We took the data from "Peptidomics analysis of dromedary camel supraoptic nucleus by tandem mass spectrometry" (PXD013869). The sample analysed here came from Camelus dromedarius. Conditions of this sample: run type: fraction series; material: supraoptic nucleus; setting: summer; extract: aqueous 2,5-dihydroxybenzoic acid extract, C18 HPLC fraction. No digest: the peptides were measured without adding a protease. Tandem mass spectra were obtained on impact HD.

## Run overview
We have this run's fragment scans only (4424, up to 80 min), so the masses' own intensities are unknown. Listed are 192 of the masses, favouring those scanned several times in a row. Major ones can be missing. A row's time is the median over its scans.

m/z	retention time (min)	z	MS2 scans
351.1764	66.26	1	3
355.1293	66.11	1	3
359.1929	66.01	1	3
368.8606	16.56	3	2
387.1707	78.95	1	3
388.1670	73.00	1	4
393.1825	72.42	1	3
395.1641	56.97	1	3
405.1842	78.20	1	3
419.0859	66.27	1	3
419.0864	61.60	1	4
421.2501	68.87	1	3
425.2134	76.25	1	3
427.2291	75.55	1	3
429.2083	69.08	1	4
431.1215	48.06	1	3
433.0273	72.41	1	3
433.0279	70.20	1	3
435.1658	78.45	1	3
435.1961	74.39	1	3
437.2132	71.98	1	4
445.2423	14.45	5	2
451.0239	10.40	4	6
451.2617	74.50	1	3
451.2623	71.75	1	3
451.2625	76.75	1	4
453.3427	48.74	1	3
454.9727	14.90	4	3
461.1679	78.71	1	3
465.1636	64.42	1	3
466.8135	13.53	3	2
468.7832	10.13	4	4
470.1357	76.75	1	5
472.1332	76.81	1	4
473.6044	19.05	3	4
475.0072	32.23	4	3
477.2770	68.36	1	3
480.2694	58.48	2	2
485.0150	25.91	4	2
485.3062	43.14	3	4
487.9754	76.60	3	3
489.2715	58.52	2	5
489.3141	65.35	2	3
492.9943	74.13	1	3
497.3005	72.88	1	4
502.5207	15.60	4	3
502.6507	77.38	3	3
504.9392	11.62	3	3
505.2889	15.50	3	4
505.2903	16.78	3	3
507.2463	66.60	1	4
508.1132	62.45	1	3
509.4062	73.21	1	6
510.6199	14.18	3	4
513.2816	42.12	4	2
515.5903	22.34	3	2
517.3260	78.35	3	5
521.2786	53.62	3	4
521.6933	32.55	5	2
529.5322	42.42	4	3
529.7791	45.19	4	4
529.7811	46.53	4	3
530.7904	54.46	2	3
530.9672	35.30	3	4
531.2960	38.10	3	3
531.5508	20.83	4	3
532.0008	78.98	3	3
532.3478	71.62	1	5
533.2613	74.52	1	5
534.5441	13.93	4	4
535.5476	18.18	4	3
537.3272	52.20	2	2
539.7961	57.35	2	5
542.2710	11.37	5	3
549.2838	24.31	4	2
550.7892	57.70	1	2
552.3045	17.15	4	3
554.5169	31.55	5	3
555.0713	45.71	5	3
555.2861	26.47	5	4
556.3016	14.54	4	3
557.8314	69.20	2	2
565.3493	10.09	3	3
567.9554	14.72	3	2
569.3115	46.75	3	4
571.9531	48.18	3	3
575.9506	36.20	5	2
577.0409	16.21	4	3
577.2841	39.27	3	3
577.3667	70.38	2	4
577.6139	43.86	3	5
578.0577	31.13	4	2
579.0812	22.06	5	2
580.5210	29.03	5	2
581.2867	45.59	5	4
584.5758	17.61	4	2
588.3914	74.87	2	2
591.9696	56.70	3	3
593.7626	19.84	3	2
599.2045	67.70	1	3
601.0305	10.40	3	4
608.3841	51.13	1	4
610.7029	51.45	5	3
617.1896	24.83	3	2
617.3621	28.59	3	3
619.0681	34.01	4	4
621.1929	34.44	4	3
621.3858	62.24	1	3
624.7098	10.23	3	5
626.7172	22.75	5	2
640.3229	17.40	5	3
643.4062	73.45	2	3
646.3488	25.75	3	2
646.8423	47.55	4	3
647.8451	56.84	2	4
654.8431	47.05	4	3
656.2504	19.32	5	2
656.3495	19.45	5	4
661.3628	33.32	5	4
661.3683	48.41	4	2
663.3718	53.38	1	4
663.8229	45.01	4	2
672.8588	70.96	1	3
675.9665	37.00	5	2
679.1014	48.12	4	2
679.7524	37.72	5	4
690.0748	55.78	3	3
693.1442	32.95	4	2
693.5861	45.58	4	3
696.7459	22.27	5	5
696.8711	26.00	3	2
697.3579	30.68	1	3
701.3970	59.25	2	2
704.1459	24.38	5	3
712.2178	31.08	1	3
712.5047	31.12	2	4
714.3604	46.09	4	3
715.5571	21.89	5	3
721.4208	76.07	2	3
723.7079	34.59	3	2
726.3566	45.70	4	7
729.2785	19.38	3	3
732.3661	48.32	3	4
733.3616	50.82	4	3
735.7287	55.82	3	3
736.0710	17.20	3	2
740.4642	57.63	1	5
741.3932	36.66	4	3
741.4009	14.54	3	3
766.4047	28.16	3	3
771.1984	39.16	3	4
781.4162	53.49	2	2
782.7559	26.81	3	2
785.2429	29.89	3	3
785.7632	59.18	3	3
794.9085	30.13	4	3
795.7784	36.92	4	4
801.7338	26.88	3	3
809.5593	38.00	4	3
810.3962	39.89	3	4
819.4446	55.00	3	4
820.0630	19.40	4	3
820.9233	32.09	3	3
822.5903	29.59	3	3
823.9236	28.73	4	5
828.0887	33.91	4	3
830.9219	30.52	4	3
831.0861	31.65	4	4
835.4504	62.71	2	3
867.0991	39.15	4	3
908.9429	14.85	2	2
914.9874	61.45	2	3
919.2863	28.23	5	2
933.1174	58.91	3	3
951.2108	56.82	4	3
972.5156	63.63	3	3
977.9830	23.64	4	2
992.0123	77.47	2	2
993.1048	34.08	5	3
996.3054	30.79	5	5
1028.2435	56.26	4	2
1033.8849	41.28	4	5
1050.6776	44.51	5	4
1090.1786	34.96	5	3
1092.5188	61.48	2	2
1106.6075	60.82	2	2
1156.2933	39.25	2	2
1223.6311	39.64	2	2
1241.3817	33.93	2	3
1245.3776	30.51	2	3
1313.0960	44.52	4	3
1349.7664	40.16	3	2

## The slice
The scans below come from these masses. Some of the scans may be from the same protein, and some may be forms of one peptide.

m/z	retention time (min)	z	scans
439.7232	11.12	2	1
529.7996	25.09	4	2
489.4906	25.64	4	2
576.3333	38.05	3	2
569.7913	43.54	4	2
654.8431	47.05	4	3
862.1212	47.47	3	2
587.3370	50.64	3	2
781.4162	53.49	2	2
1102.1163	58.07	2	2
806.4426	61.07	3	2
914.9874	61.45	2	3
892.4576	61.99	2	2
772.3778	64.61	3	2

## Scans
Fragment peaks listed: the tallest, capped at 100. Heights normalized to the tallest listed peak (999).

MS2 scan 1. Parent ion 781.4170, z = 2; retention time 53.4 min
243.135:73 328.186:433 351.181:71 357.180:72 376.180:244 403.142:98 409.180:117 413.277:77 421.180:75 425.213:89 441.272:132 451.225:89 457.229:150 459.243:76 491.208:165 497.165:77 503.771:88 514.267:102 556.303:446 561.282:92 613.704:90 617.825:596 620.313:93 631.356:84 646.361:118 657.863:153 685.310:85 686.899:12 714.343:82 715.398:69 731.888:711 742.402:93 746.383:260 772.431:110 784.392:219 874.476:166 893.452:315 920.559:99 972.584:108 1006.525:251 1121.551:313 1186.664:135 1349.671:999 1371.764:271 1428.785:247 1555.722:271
Top hit: VLDLDLFRVDKGGD - 99%
Protein: Serine--tRNA ligase, cytoplasmic (Cadr_000010851, A0A5N4DTB6)
Peaks accounted for: {"376.18": "y4", "491.21": "y5", "746.38": "y7", "893.45": "y8", "1006.53": "y9", "503.77": "y9²⁺", "1121.55": "y10", "561.28": "y10²⁺", "617.83": "y11²⁺", "1349.67": "y12", "731.89": "y13²⁺", "328.19": "b3", "441.27": "b4", "556.30": "b5", "1186.66": "b10", "657.86": "b11²⁺", "1371.76": "b12", "1428.79": "b13", "413.28": "a4", "457.23": "int LDLD"}

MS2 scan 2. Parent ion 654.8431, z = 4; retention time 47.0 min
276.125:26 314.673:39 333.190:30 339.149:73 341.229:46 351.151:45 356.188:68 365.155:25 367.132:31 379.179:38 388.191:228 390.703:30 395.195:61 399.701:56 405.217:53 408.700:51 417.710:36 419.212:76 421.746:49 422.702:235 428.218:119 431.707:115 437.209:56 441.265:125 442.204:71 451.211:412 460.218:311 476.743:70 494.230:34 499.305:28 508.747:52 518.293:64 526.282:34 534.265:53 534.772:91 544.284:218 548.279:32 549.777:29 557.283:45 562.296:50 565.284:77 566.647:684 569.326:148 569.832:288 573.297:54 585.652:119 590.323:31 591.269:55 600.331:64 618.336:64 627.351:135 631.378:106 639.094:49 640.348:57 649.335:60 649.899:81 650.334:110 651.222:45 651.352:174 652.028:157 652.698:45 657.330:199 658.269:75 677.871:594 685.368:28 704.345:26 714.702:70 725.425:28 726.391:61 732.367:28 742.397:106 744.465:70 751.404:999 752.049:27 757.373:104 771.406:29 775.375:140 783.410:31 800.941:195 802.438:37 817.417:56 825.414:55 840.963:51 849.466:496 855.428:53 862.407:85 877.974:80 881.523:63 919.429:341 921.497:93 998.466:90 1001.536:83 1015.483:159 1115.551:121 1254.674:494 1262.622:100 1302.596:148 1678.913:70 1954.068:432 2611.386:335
Top hit: ALRTGEM[+15.9949]SGPVFTDSGIHIILRTE - 99%
Protein: Peptidyl-prolyl cis-trans isomerase (Cadr_000025386, A0A5N4CL71)
Peaks accounted for: {"518.29": "y4", "631.38": "y5", "744.47": "y6", "881.52": "y7", "441.27": "y7²⁺", "569.83": "y10²⁺", "627.35": "y11²⁺", "677.87": "y12²⁺", "751.40": "y13²⁺", "800.94": "y14²⁺", "849.47": "y15²⁺", "566.65": "y15³⁺", "877.97": "y16²⁺", "585.65": "y16³⁺", "921.50": "y17²⁺", "341.23": "b3", "499.31": "b5", "314.67": "b6²⁺", "775.38": "b7", "388.19": "b7²⁺", "862.41": "b8", "431.71": "b8²⁺", "919.43": "b9", "460.22": "b9²⁺", "508.75": "b10²⁺", "1115.55": "b11", "1262.62": "b12", "618.34": "y11-H2O²⁺", "742.40": "y13-H2O²⁺", "840.96": "y15-NH3²⁺", "757.37": "b7-H2O", "422.70": "b8-H2O²⁺", "855.43": "b9-CH4SO", "451.21": "b9-H2O²⁺", "998.47": "b10-H2O", "650.33": "prec-H2O⁴⁺"}

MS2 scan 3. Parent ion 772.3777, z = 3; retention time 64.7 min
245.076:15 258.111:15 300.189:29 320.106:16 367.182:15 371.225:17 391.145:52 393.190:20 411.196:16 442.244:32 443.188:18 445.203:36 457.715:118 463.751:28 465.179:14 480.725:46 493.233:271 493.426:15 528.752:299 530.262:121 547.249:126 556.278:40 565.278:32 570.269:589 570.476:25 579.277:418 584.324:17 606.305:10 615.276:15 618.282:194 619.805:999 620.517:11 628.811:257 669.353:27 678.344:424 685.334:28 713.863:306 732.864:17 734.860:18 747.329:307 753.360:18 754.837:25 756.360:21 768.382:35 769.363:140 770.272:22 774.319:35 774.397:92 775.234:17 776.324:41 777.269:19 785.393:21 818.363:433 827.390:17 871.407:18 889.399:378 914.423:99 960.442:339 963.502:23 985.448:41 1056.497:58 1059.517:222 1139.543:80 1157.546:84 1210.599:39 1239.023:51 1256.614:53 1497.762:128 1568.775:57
Top hit: [+42.0106]-SAEREVAEAATVVAAAEARAGED - 99%
Protein: Synaptic vesicle membrane protein VAT-1 homolog (Cadr_000019553, A0A5N4D173)
Peaks accounted for: {"320.11": "y3", "391.15": "y4", "547.25": "y5", "618.28": "y6", "747.33": "y7", "818.36": "y8", "889.40": "y9", "445.20": "y9²⁺", "960.44": "y10", "480.73": "y10²⁺", "1059.52": "y11", "530.26": "y11²⁺", "615.28": "b5", "785.39": "b7", "393.19": "b7²⁺", "914.42": "b8", "457.72": "b8²⁺", "985.45": "b9", "493.23": "b9²⁺", "1056.50": "b10", "528.75": "b10²⁺", "1157.55": "b11", "579.28": "b11²⁺", "1256.61": "b12", "628.81": "b12²⁺", "678.34": "b13²⁺", "713.86": "b14²⁺", "1497.76": "b15", "1568.78": "b16", "245.08": "y2-H2O", "1139.54": "b11-H2O", "570.27": "b11-H2O²⁺", "619.81": "b12-H2O²⁺", "258.11": "int AGE"}

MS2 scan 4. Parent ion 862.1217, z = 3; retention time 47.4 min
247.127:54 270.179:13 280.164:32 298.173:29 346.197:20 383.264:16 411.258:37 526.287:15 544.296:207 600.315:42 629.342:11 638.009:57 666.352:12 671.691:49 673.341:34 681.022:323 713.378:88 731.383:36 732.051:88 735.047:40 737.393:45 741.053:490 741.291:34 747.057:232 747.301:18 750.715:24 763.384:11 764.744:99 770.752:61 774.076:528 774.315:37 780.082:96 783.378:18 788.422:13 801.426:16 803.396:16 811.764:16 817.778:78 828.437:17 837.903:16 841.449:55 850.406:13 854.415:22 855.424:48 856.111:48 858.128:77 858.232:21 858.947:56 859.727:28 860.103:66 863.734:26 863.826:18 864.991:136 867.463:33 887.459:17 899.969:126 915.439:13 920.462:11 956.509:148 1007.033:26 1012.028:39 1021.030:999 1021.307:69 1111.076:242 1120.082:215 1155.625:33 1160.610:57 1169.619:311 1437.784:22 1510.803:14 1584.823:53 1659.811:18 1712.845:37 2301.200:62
Top hit: FSETGAGKHVPRAVFVDLEPTVID - 90%
Protein: Tubulin alpha chain (Cadr_000016892, A0A5N4DF99)
Peaks accounted for: {"247.13": "y2", "346.20": "y3", "544.30": "y5", "673.34": "y6", "737.39": "y13²⁺", "915.44": "b9", "1437.78": "b14", "1584.82": "b15", "899.97": "b17²⁺", "956.51": "b18²⁺", "1021.03": "b19²⁺", "1120.08": "b21²⁺", "1169.62": "b22²⁺", "526.29": "y5-H2O", "1012.03": "b19-H2O²⁺", "1111.08": "b21-H2O²⁺", "1160.61": "b22-H2O²⁺", "856.11": "prec-H2O³⁺", "411.26": "int PTVI"}

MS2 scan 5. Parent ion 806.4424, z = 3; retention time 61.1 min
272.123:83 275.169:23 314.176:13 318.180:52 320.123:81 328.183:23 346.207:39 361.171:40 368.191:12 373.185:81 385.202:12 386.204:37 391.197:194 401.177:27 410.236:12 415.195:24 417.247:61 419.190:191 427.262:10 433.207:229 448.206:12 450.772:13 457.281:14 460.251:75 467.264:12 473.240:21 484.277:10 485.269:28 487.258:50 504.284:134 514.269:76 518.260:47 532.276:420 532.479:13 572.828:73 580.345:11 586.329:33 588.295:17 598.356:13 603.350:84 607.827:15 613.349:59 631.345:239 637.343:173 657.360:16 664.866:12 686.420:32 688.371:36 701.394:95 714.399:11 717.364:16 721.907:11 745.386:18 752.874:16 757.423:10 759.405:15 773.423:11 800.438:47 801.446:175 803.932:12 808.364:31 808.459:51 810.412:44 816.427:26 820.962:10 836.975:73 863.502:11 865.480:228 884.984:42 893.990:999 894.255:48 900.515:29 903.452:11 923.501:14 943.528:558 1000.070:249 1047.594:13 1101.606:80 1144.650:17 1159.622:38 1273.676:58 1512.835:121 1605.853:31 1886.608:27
Top hit: VDGFLVGGASLKPEFVDIINAKQ - 99%
Protein: Triosephosphate isomerase (Cadr_000029358, A0A5N4C6L9)
Peaks accounted for: {"275.17": "y2", "346.21": "y3", "460.25": "y4", "686.42": "y6", "801.45": "y7", "900.52": "y8", "1047.59": "y9", "1273.68": "y11", "637.34": "y11²⁺", "701.39": "y12²⁺", "836.98": "y15²⁺", "865.48": "y16²⁺", "893.99": "y17²⁺", "943.53": "y18²⁺", "1000.07": "y19²⁺", "1159.62": "y22²⁺", "773.42": "y22³⁺", "272.12": "b3", "419.19": "b4", "532.28": "b5", "631.35": "b6", "688.37": "b7", "745.39": "b8", "816.43": "b9", "903.45": "b10", "1144.65": "b12", "572.83": "b12²⁺", "759.41": "b15²⁺", "884.98": "y17-H2O²⁺", "401.18": "b4-H2O", "514.27": "b5-H2O", "391.20": "a4", "504.28": "a5", "603.35": "a6", "800.44": "prec-H2O³⁺", "318.18": "int GFL", "320.12": "int DGF", "417.25": "int GFLV", "433.21": "int DGFL", "473.24": "int PEFV"}

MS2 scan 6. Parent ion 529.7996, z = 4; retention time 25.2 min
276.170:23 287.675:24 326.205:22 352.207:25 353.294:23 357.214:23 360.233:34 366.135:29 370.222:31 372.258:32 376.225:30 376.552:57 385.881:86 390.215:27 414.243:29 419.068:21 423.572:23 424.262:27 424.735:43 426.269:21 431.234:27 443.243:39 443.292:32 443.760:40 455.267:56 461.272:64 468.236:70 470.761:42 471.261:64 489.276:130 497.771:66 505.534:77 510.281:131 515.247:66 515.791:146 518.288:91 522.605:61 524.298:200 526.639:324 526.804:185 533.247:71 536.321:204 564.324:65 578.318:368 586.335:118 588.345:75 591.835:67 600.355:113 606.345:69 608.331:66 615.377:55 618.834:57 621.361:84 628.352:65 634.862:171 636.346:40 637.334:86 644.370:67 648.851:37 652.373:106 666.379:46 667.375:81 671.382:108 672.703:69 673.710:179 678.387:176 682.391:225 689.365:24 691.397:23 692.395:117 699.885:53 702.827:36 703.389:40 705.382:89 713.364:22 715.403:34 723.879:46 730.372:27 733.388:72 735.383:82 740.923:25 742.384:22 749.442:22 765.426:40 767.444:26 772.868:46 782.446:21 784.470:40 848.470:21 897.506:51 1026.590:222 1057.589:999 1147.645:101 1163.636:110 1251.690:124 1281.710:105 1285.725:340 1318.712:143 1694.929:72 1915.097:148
Top hit: PPVKTKFGYHIIM[+15.9949]VEGRK - 99%
Protein: Peptidyl-prolyl cis-trans isomerase (Cadr_000003156, A0A5N4C1Q7)
Peaks accounted for: {"360.23": "y3", "489.28": "y4", "588.35": "y5", "735.38": "y6", "848.47": "y7", "424.74": "y7²⁺", "1318.71": "y11", "733.39": "y12²⁺", "1694.93": "y14", "608.33": "y15³⁺", "673.71": "y17³⁺", "505.53": "y17⁴⁺", "578.32": "b10²⁺", "385.88": "b10³⁺", "634.86": "b11²⁺", "423.57": "b11³⁺", "691.40": "b12²⁺", "461.27": "b12³⁺", "510.28": "b13³⁺", "471.26": "y4-H2O", "671.38": "y6-CH4SO", "784.47": "y7-CH4SO", "276.17": "b3-H2O", "1251.69": "b11-NH3", "682.39": "b12-H2O²⁺", "426.27": "int PVKT"}

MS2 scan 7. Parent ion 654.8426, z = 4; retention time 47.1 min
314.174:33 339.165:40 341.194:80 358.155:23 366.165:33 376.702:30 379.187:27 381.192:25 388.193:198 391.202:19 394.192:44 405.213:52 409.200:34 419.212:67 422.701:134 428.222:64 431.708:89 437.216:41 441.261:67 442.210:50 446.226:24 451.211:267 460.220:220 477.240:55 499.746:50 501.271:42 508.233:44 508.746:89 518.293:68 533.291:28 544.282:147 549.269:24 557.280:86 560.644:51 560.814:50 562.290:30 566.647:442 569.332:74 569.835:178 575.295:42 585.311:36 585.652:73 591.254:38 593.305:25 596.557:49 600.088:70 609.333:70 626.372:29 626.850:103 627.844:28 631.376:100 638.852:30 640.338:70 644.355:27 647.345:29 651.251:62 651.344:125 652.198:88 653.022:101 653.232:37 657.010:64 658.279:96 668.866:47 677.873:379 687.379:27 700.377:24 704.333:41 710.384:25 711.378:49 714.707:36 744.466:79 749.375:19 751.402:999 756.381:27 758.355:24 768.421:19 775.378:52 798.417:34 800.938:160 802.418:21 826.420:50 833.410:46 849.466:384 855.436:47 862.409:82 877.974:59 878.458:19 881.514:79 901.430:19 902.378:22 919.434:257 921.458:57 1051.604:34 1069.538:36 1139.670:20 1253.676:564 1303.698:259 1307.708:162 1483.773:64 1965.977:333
Same precursor as scan 2 and at about the same time. Shared peaks include scan 2's y10²⁺, y12²⁺, y13²⁺, y14²⁺, y15²⁺, y15³⁺, y16²⁺ and y16³⁺.
Top hit: ALRTGEM[+15.9949]SGPVFTDSGIHIILRTE - 99%
Protein: Peptidyl-prolyl cis-trans isomerase (Cadr_000025386, A0A5N4CL71)
Peaks accounted for: {"405.21": "y3", "518.29": "y4", "631.38": "y5", "744.47": "y6", "881.51": "y7", "441.26": "y7²⁺", "569.84": "y10²⁺", "1253.68": "y11", "677.87": "y12²⁺", "751.40": "y13²⁺", "501.27": "y13³⁺", "800.94": "y14²⁺", "849.47": "y15²⁺", "566.65": "y15³⁺", "877.97": "y16²⁺", "585.65": "y16³⁺", "775.38": "b7", "388.19": "b7²⁺", "862.41": "b8", "431.71": "b8²⁺", "919.43": "b9", "460.22": "b9²⁺", "508.75": "b10²⁺", "668.87": "y12-H2O²⁺", "1483.77": "y13-H2O", "711.38": "b7-CH4SO", "758.36": "b7-NH3", "379.19": "b7-H2O²⁺", "422.70": "b8-H2O²⁺", "855.44": "b9-CH4SO", "901.43": "b9-H2O", "451.21": "b9-H2O²⁺", "499.75": "b10-H2O²⁺", "549.27": "b11-H2O²⁺"}

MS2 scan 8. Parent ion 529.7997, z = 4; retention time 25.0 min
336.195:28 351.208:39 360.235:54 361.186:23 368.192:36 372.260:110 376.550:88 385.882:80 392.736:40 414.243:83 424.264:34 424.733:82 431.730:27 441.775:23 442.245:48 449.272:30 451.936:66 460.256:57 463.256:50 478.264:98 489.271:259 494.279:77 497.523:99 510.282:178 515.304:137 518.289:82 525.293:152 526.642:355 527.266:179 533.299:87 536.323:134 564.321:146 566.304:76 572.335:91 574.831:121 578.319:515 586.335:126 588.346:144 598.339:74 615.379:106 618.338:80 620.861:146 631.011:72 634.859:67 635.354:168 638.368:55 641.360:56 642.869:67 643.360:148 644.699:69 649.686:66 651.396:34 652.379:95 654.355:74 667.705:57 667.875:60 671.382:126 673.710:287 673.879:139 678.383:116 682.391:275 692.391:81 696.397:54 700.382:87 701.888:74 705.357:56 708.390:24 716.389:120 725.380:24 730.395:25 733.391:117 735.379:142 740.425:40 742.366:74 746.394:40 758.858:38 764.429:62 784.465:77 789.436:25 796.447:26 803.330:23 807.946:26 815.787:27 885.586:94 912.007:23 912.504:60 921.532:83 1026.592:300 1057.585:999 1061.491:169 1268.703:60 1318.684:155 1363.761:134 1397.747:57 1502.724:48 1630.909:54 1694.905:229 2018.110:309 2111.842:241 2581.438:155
Same precursor as scan 6 and at about the same time. The peaks in common include that scan's y4, y5, y6, y7²⁺, y11, y12²⁺, y14 and y17³⁺.
Top hit: PPVKTKFGYHIIM[+15.9949]VEGRK - 99%
Protein: Peptidyl-prolyl cis-trans isomerase (Cadr_000003156, A0A5N4C1Q7)
Peaks accounted for: {"360.24": "y3", "489.27": "y4", "588.35": "y5", "735.38": "y6", "368.19": "y6²⁺", "424.73": "y7²⁺", "1318.68": "y11", "733.39": "y12²⁺", "1694.91": "y14", "912.01": "y15²⁺", "641.36": "y16³⁺", "673.71": "y17³⁺", "578.32": "b10²⁺", "385.88": "b10³⁺", "1268.70": "b11", "634.86": "b11²⁺", "510.28": "b13³⁺", "671.38": "y6-CH4SO", "336.20": "y6-CH4SO²⁺", "784.47": "y7-CH4SO", "392.74": "y7-CH4SO²⁺", "1630.91": "y14-CH4SO", "682.39": "b12-H2O²⁺", "525.29": "prec-H2O⁴⁺"}

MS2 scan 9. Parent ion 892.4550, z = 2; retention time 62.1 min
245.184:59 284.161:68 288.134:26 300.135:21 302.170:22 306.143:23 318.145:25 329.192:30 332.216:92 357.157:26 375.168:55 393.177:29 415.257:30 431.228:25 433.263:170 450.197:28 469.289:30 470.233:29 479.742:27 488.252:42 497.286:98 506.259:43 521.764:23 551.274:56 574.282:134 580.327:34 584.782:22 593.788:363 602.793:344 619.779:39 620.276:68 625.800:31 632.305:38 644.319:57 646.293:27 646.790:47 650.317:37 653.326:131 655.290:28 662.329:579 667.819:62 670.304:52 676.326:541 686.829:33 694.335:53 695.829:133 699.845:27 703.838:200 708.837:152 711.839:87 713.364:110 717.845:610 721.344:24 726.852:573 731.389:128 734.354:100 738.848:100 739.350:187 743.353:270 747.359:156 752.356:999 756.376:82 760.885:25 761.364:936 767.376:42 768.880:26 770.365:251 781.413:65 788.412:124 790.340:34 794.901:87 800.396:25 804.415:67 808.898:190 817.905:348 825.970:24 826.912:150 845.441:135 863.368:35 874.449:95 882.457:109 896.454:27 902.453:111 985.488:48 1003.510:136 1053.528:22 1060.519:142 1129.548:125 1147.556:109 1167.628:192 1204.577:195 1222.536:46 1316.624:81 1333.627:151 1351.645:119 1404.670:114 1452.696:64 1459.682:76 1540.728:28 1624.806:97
Top hit: LVFHSFGGGTGSGFTSLL - 99%
Protein: Tubulin alpha chain (Cadr_000016892, A0A5N4DF99)
Peaks accounted for: {"245.18": "y2", "332.22": "y3", "433.26": "y4", "580.33": "y5", "781.41": "y8", "882.46": "y9", "1053.53": "y12", "497.29": "b4", "731.39": "b6", "788.41": "b7", "845.44": "b8", "902.45": "b9", "1003.51": "b10", "1060.52": "b11", "1147.56": "b12", "574.28": "b12²⁺", "1204.58": "b13", "602.79": "b13²⁺", "1351.65": "b14", "676.33": "b14²⁺", "1452.70": "b15", "726.85": "b15²⁺", "770.37": "b16²⁺", "826.91": "b17²⁺", "415.26": "y4-H2O", "703.84": "y15-H2O²⁺", "985.49": "b10-H2O", "521.76": "b11-H2O²⁺", "1129.55": "b12-H2O", "593.79": "b13-H2O²⁺", "1333.63": "b14-H2O", "717.85": "b15-H2O²⁺", "761.36": "b16-H2O²⁺", "817.91": "b17-H2O²⁺", "284.16": "int TSL-H2O", "288.13": "int GFT-H2O", "302.17": "int TSL", "306.14": "int GFT", "393.18": "int SGFT"}

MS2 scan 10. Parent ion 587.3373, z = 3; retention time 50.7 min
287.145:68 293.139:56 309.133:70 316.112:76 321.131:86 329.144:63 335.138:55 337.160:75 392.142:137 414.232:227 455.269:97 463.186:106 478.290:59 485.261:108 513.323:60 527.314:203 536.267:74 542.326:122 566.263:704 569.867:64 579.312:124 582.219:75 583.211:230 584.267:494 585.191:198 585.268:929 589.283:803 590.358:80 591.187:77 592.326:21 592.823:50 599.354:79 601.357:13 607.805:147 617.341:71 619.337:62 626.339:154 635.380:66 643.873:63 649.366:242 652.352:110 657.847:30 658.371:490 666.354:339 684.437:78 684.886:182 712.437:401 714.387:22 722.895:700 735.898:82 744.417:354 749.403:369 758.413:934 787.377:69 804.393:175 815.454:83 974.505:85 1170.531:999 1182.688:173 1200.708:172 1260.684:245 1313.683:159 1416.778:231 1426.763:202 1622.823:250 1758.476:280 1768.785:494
Top hit: ALTQKGLKNVFDEAIL - 98%
Protein: Cell division control protein 42 homolog (Cadr_000013382, A0A5N4DCX7)
Peaks accounted for: {"414.23": "b4", "542.33": "b5", "599.35": "b6", "712.44": "b7", "527.31": "b10²⁺", "1200.71": "b11", "658.37": "b12²⁺", "722.90": "b13²⁺", "758.41": "b14²⁺", "1182.69": "b11-H2O", "649.37": "b12-H2O²⁺", "1426.76": "b13-H2O", "714.39": "b13-NH3²⁺", "749.40": "b14-H2O²⁺", "684.44": "a7", "316.11": "int DEA", "392.14": "int FDE"}

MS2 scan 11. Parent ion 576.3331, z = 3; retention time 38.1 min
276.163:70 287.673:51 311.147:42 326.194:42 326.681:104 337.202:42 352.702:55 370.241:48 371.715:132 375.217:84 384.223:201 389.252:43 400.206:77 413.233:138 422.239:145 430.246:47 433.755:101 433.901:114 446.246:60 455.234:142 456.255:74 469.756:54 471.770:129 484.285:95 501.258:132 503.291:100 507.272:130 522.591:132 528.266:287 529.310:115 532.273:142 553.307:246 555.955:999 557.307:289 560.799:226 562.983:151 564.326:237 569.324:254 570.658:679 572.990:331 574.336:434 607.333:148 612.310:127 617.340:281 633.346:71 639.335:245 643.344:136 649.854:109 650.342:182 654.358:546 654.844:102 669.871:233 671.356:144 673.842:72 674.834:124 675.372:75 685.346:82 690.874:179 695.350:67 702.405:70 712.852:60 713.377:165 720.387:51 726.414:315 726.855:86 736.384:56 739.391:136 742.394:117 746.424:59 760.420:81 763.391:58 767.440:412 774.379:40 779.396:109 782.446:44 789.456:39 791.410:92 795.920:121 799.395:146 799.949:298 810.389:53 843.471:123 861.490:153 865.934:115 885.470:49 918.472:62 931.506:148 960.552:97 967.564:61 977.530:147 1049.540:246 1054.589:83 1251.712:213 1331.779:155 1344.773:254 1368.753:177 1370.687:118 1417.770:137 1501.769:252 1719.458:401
Top hit: KFLANVSTVLTSKYR - 99%
Protein: Hemoglobin subunit alpha (HBA, P63106) (or a close relative)
Peaks accounted for: {"553.31": "y4", "654.36": "y5", "767.44": "y6", "384.22": "y6²⁺", "433.76": "y7²⁺", "967.56": "y8", "484.29": "y8²⁺", "1054.59": "y9", "669.87": "y12²⁺", "726.41": "y13²⁺", "799.95": "y14²⁺", "389.25": "b3", "574.34": "b5", "287.67": "b5²⁺", "337.20": "b6²⁺", "861.49": "b8", "960.55": "b9", "375.22": "y6-H2O²⁺", "557.31": "b5-NH3", "371.72": "b7-H2O²⁺", "843.47": "b8-H2O", "422.24": "b8-H2O²⁺", "471.77": "b9-H2O²⁺", "570.66": "prec-NH3³⁺"}

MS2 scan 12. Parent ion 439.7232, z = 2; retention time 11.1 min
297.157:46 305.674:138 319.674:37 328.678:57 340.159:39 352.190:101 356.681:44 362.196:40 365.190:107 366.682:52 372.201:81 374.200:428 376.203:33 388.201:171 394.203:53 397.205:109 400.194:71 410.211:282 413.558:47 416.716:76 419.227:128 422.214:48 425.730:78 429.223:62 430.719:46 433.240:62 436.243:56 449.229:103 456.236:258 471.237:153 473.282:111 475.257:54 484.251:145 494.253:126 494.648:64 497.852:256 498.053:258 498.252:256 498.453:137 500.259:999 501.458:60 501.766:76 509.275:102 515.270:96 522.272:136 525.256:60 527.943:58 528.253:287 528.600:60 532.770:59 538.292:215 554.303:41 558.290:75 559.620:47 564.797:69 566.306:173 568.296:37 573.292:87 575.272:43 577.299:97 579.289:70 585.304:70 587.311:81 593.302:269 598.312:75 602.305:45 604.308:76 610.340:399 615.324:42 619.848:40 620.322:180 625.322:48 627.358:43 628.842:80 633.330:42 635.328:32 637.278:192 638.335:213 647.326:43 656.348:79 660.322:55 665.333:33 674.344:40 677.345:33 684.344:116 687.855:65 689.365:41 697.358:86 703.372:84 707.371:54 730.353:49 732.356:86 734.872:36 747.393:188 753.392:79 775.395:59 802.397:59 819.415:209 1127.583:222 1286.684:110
Top hit: unidentified

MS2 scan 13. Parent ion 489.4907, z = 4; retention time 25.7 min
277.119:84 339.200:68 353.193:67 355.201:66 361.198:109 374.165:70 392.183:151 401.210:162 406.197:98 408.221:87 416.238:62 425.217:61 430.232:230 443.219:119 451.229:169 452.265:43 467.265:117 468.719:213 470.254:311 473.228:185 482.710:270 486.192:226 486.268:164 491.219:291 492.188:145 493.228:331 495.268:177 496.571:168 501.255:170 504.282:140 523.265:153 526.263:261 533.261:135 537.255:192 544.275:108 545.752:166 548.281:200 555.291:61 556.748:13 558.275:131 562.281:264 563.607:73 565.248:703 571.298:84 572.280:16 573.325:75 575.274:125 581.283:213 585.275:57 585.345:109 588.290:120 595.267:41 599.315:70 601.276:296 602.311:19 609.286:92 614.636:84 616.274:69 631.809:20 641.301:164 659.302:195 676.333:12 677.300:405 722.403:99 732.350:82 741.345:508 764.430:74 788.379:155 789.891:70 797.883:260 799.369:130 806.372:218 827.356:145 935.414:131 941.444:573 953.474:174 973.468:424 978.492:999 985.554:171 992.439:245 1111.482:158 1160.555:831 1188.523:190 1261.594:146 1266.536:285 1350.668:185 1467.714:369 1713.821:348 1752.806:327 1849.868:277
Top hit: NVFLKSHHGEEERPEF - 99%
Protein: Cytochrome c oxidase subunit (Cadr_000028045, A0A5N4C8C2)
Peaks accounted for: {"392.18": "y3", "548.28": "y4", "806.37": "y6", "935.41": "y7", "992.44": "y8", "565.25": "y9²⁺", "1266.54": "y10", "677.30": "y11²⁺", "741.35": "y12²⁺", "797.88": "y13²⁺", "581.28": "y14³⁺", "277.12": "y2-H2O", "374.17": "y3-H2O", "659.30": "y5-H2O", "1111.48": "y9-H2O", "732.35": "y12-H2O²⁺", "585.35": "b5-NH3", "1261.59": "b11-NH3", "353.19": "int KSH"}

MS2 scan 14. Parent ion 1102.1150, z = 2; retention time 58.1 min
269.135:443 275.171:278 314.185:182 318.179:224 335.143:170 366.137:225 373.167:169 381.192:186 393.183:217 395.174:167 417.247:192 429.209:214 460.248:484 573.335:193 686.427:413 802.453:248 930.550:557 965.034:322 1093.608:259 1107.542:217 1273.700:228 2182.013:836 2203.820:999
Relative to scan 5, this peptide measures about 214.09 Da lighter. Recurring here: scan 5's y2, y4, y6 and y11. Moved by the same mass: scan 5's b5 to 318.18 (b3 here), b6 to 417.25 (b4 here), b12 to 930.55 (b10 here).
Top hit: GFLVGGASLKPEFVDIINAKQ - 90%
Protein: Triosephosphate isomerase (Cadr_000029358, A0A5N4C6L9)
Peaks accounted for: {"275.17": "y2", "460.25": "y4", "573.34": "y5", "686.43": "y6", "1273.70": "y11", "318.18": "b3", "417.25": "b4", "802.45": "b9", "930.55": "b10", "965.03": "b19²⁺", "1093.61": "prec-NH3²⁺", "314.19": "int NAK"}

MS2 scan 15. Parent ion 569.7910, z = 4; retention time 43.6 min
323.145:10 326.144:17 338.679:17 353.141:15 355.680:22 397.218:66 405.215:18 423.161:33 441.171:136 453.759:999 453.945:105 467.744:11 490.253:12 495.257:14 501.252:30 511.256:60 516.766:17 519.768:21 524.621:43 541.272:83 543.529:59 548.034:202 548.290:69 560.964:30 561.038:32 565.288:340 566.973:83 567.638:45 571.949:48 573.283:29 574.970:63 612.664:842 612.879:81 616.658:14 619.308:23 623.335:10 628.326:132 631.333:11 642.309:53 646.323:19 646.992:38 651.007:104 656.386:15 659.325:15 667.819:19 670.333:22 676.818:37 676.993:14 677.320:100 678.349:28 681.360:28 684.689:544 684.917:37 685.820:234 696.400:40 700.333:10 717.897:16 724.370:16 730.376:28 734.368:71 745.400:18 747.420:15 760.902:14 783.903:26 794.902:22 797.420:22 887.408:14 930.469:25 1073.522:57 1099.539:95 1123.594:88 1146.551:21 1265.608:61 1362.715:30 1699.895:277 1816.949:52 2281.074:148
Top hit: SHTDIRVPDFSDYRRAEVL - 99%
Protein: Cytochrome b-c1 complex subunit Rieske, mitochondrial (Cadr_000011449, A0A5N4DV04)
Peaks accounted for: {"453.76": "y7²⁺", "628.33": "y10²⁺", "734.37": "y12²⁺", "783.90": "y13²⁺", "574.97": "y14³⁺", "612.66": "y15³⁺", "651.01": "y16³⁺", "684.69": "y17³⁺", "730.38": "y18³⁺", "548.03": "y18⁴⁺", "326.14": "b3", "441.17": "b4", "355.68": "b6²⁺", "405.22": "b7²⁺", "511.26": "b9²⁺", "685.82": "b12²⁺", "423.16": "b4-H2O", "619.31": "b11-H2O²⁺", "676.82": "b12-H2O²⁺", "565.29": "prec-H2O⁴⁺", "548.29": "y18⁴⁺ isotope"}

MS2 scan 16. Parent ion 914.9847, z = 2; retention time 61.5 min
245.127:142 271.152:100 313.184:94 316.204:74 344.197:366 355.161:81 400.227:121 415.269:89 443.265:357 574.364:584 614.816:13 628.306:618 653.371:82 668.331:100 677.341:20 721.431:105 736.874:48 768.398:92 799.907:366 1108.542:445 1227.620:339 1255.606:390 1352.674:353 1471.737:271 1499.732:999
Top hit: IQASPRDPENFPFVVL - 98%
Protein: Ras-related protein Rab-7a (Cadr_000020758, A0A5N4CZK6)
Peaks accounted for: {"574.36": "y5", "721.43": "y6", "313.18": "b3", "400.23": "b4", "653.37": "b6", "768.40": "b7", "1108.54": "b10", "1255.61": "b11", "628.31": "b11²⁺", "1352.67": "b12", "1499.73": "b13", "799.91": "b14²⁺", "668.33": "b12-NH3²⁺", "1227.62": "a11", "1471.74": "a13", "245.13": "int FP", "344.20": "int PFV", "443.27": "int PFVV"}

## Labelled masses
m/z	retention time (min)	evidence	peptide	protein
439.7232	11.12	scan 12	unknown	-
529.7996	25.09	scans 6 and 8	PPVKTKFGYHIIM[+15.9949]VEGRK	Peptidyl-prolyl cis-trans isomerase (A0A5N4C1Q7)
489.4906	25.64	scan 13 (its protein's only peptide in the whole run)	NVFLKSHHGEEERPEF	Cytochrome c oxidase subunit (A0A5N4C8C2) (rests on one peptide)
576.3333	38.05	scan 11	KFLANVSTVLTSKYR	HBA (or a close relative)
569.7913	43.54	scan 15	SHTDIRVPDFSDYRRAEVL	Cytochrome b-c1 complex subunit Rieske, mitochondrial (A0A5N4DV04)
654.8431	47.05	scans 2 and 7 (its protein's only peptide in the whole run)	ALRTGEM[+15.9949]SGPVFTDSGIHIILRTE	Peptidyl-prolyl cis-trans isomerase (A0A5N4CL71) (rests on one peptide)
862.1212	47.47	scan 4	FSETGAGKHVPRAVFVDLEPTVID	Tubulin alpha chain (A0A5N4DF99)
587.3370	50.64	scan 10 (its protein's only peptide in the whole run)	ALTQKGLKNVFDEAIL	Cell division control protein 42 homolog (A0A5N4DCX7) (rests on one peptide)
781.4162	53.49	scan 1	VLDLDLFRVDKGGD	Serine--tRNA ligase, cytoplasmic (A0A5N4DTB6)
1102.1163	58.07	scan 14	GFLVGGASLKPEFVDIINAKQ	Triosephosphate isomerase (A0A5N4C6L9)
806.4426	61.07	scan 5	VDGFLVGGASLKPEFVDIINAKQ	Triosephosphate isomerase (A0A5N4C6L9)
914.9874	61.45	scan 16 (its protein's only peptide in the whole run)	IQASPRDPENFPFVVL	Ras-related protein Rab-7a (A0A5N4CZK6) (rests on one peptide)
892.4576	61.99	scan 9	LVFHSFGGGTGSGFTSLL	Tubulin alpha chain (A0A5N4DF99)
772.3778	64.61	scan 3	[+42.0106]-SAEREVAEAATVVAAAEARAGED	Synaptic vesicle membrane protein VAT-1 homolog (A0A5N4D173)

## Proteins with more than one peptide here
- Scans 4 and 9: 2 peptides of Tubulin alpha chain (Cadr_000016892, A0A5N4DF99). These scans cover residues 53-76 and 153-170 of its 305 residues.
- Scans 5 and 14: 2 peptides of Triosephosphate isomerase (Cadr_000029358, A0A5N4C6L9). These scans cover residues 264-286 of its 286 residues.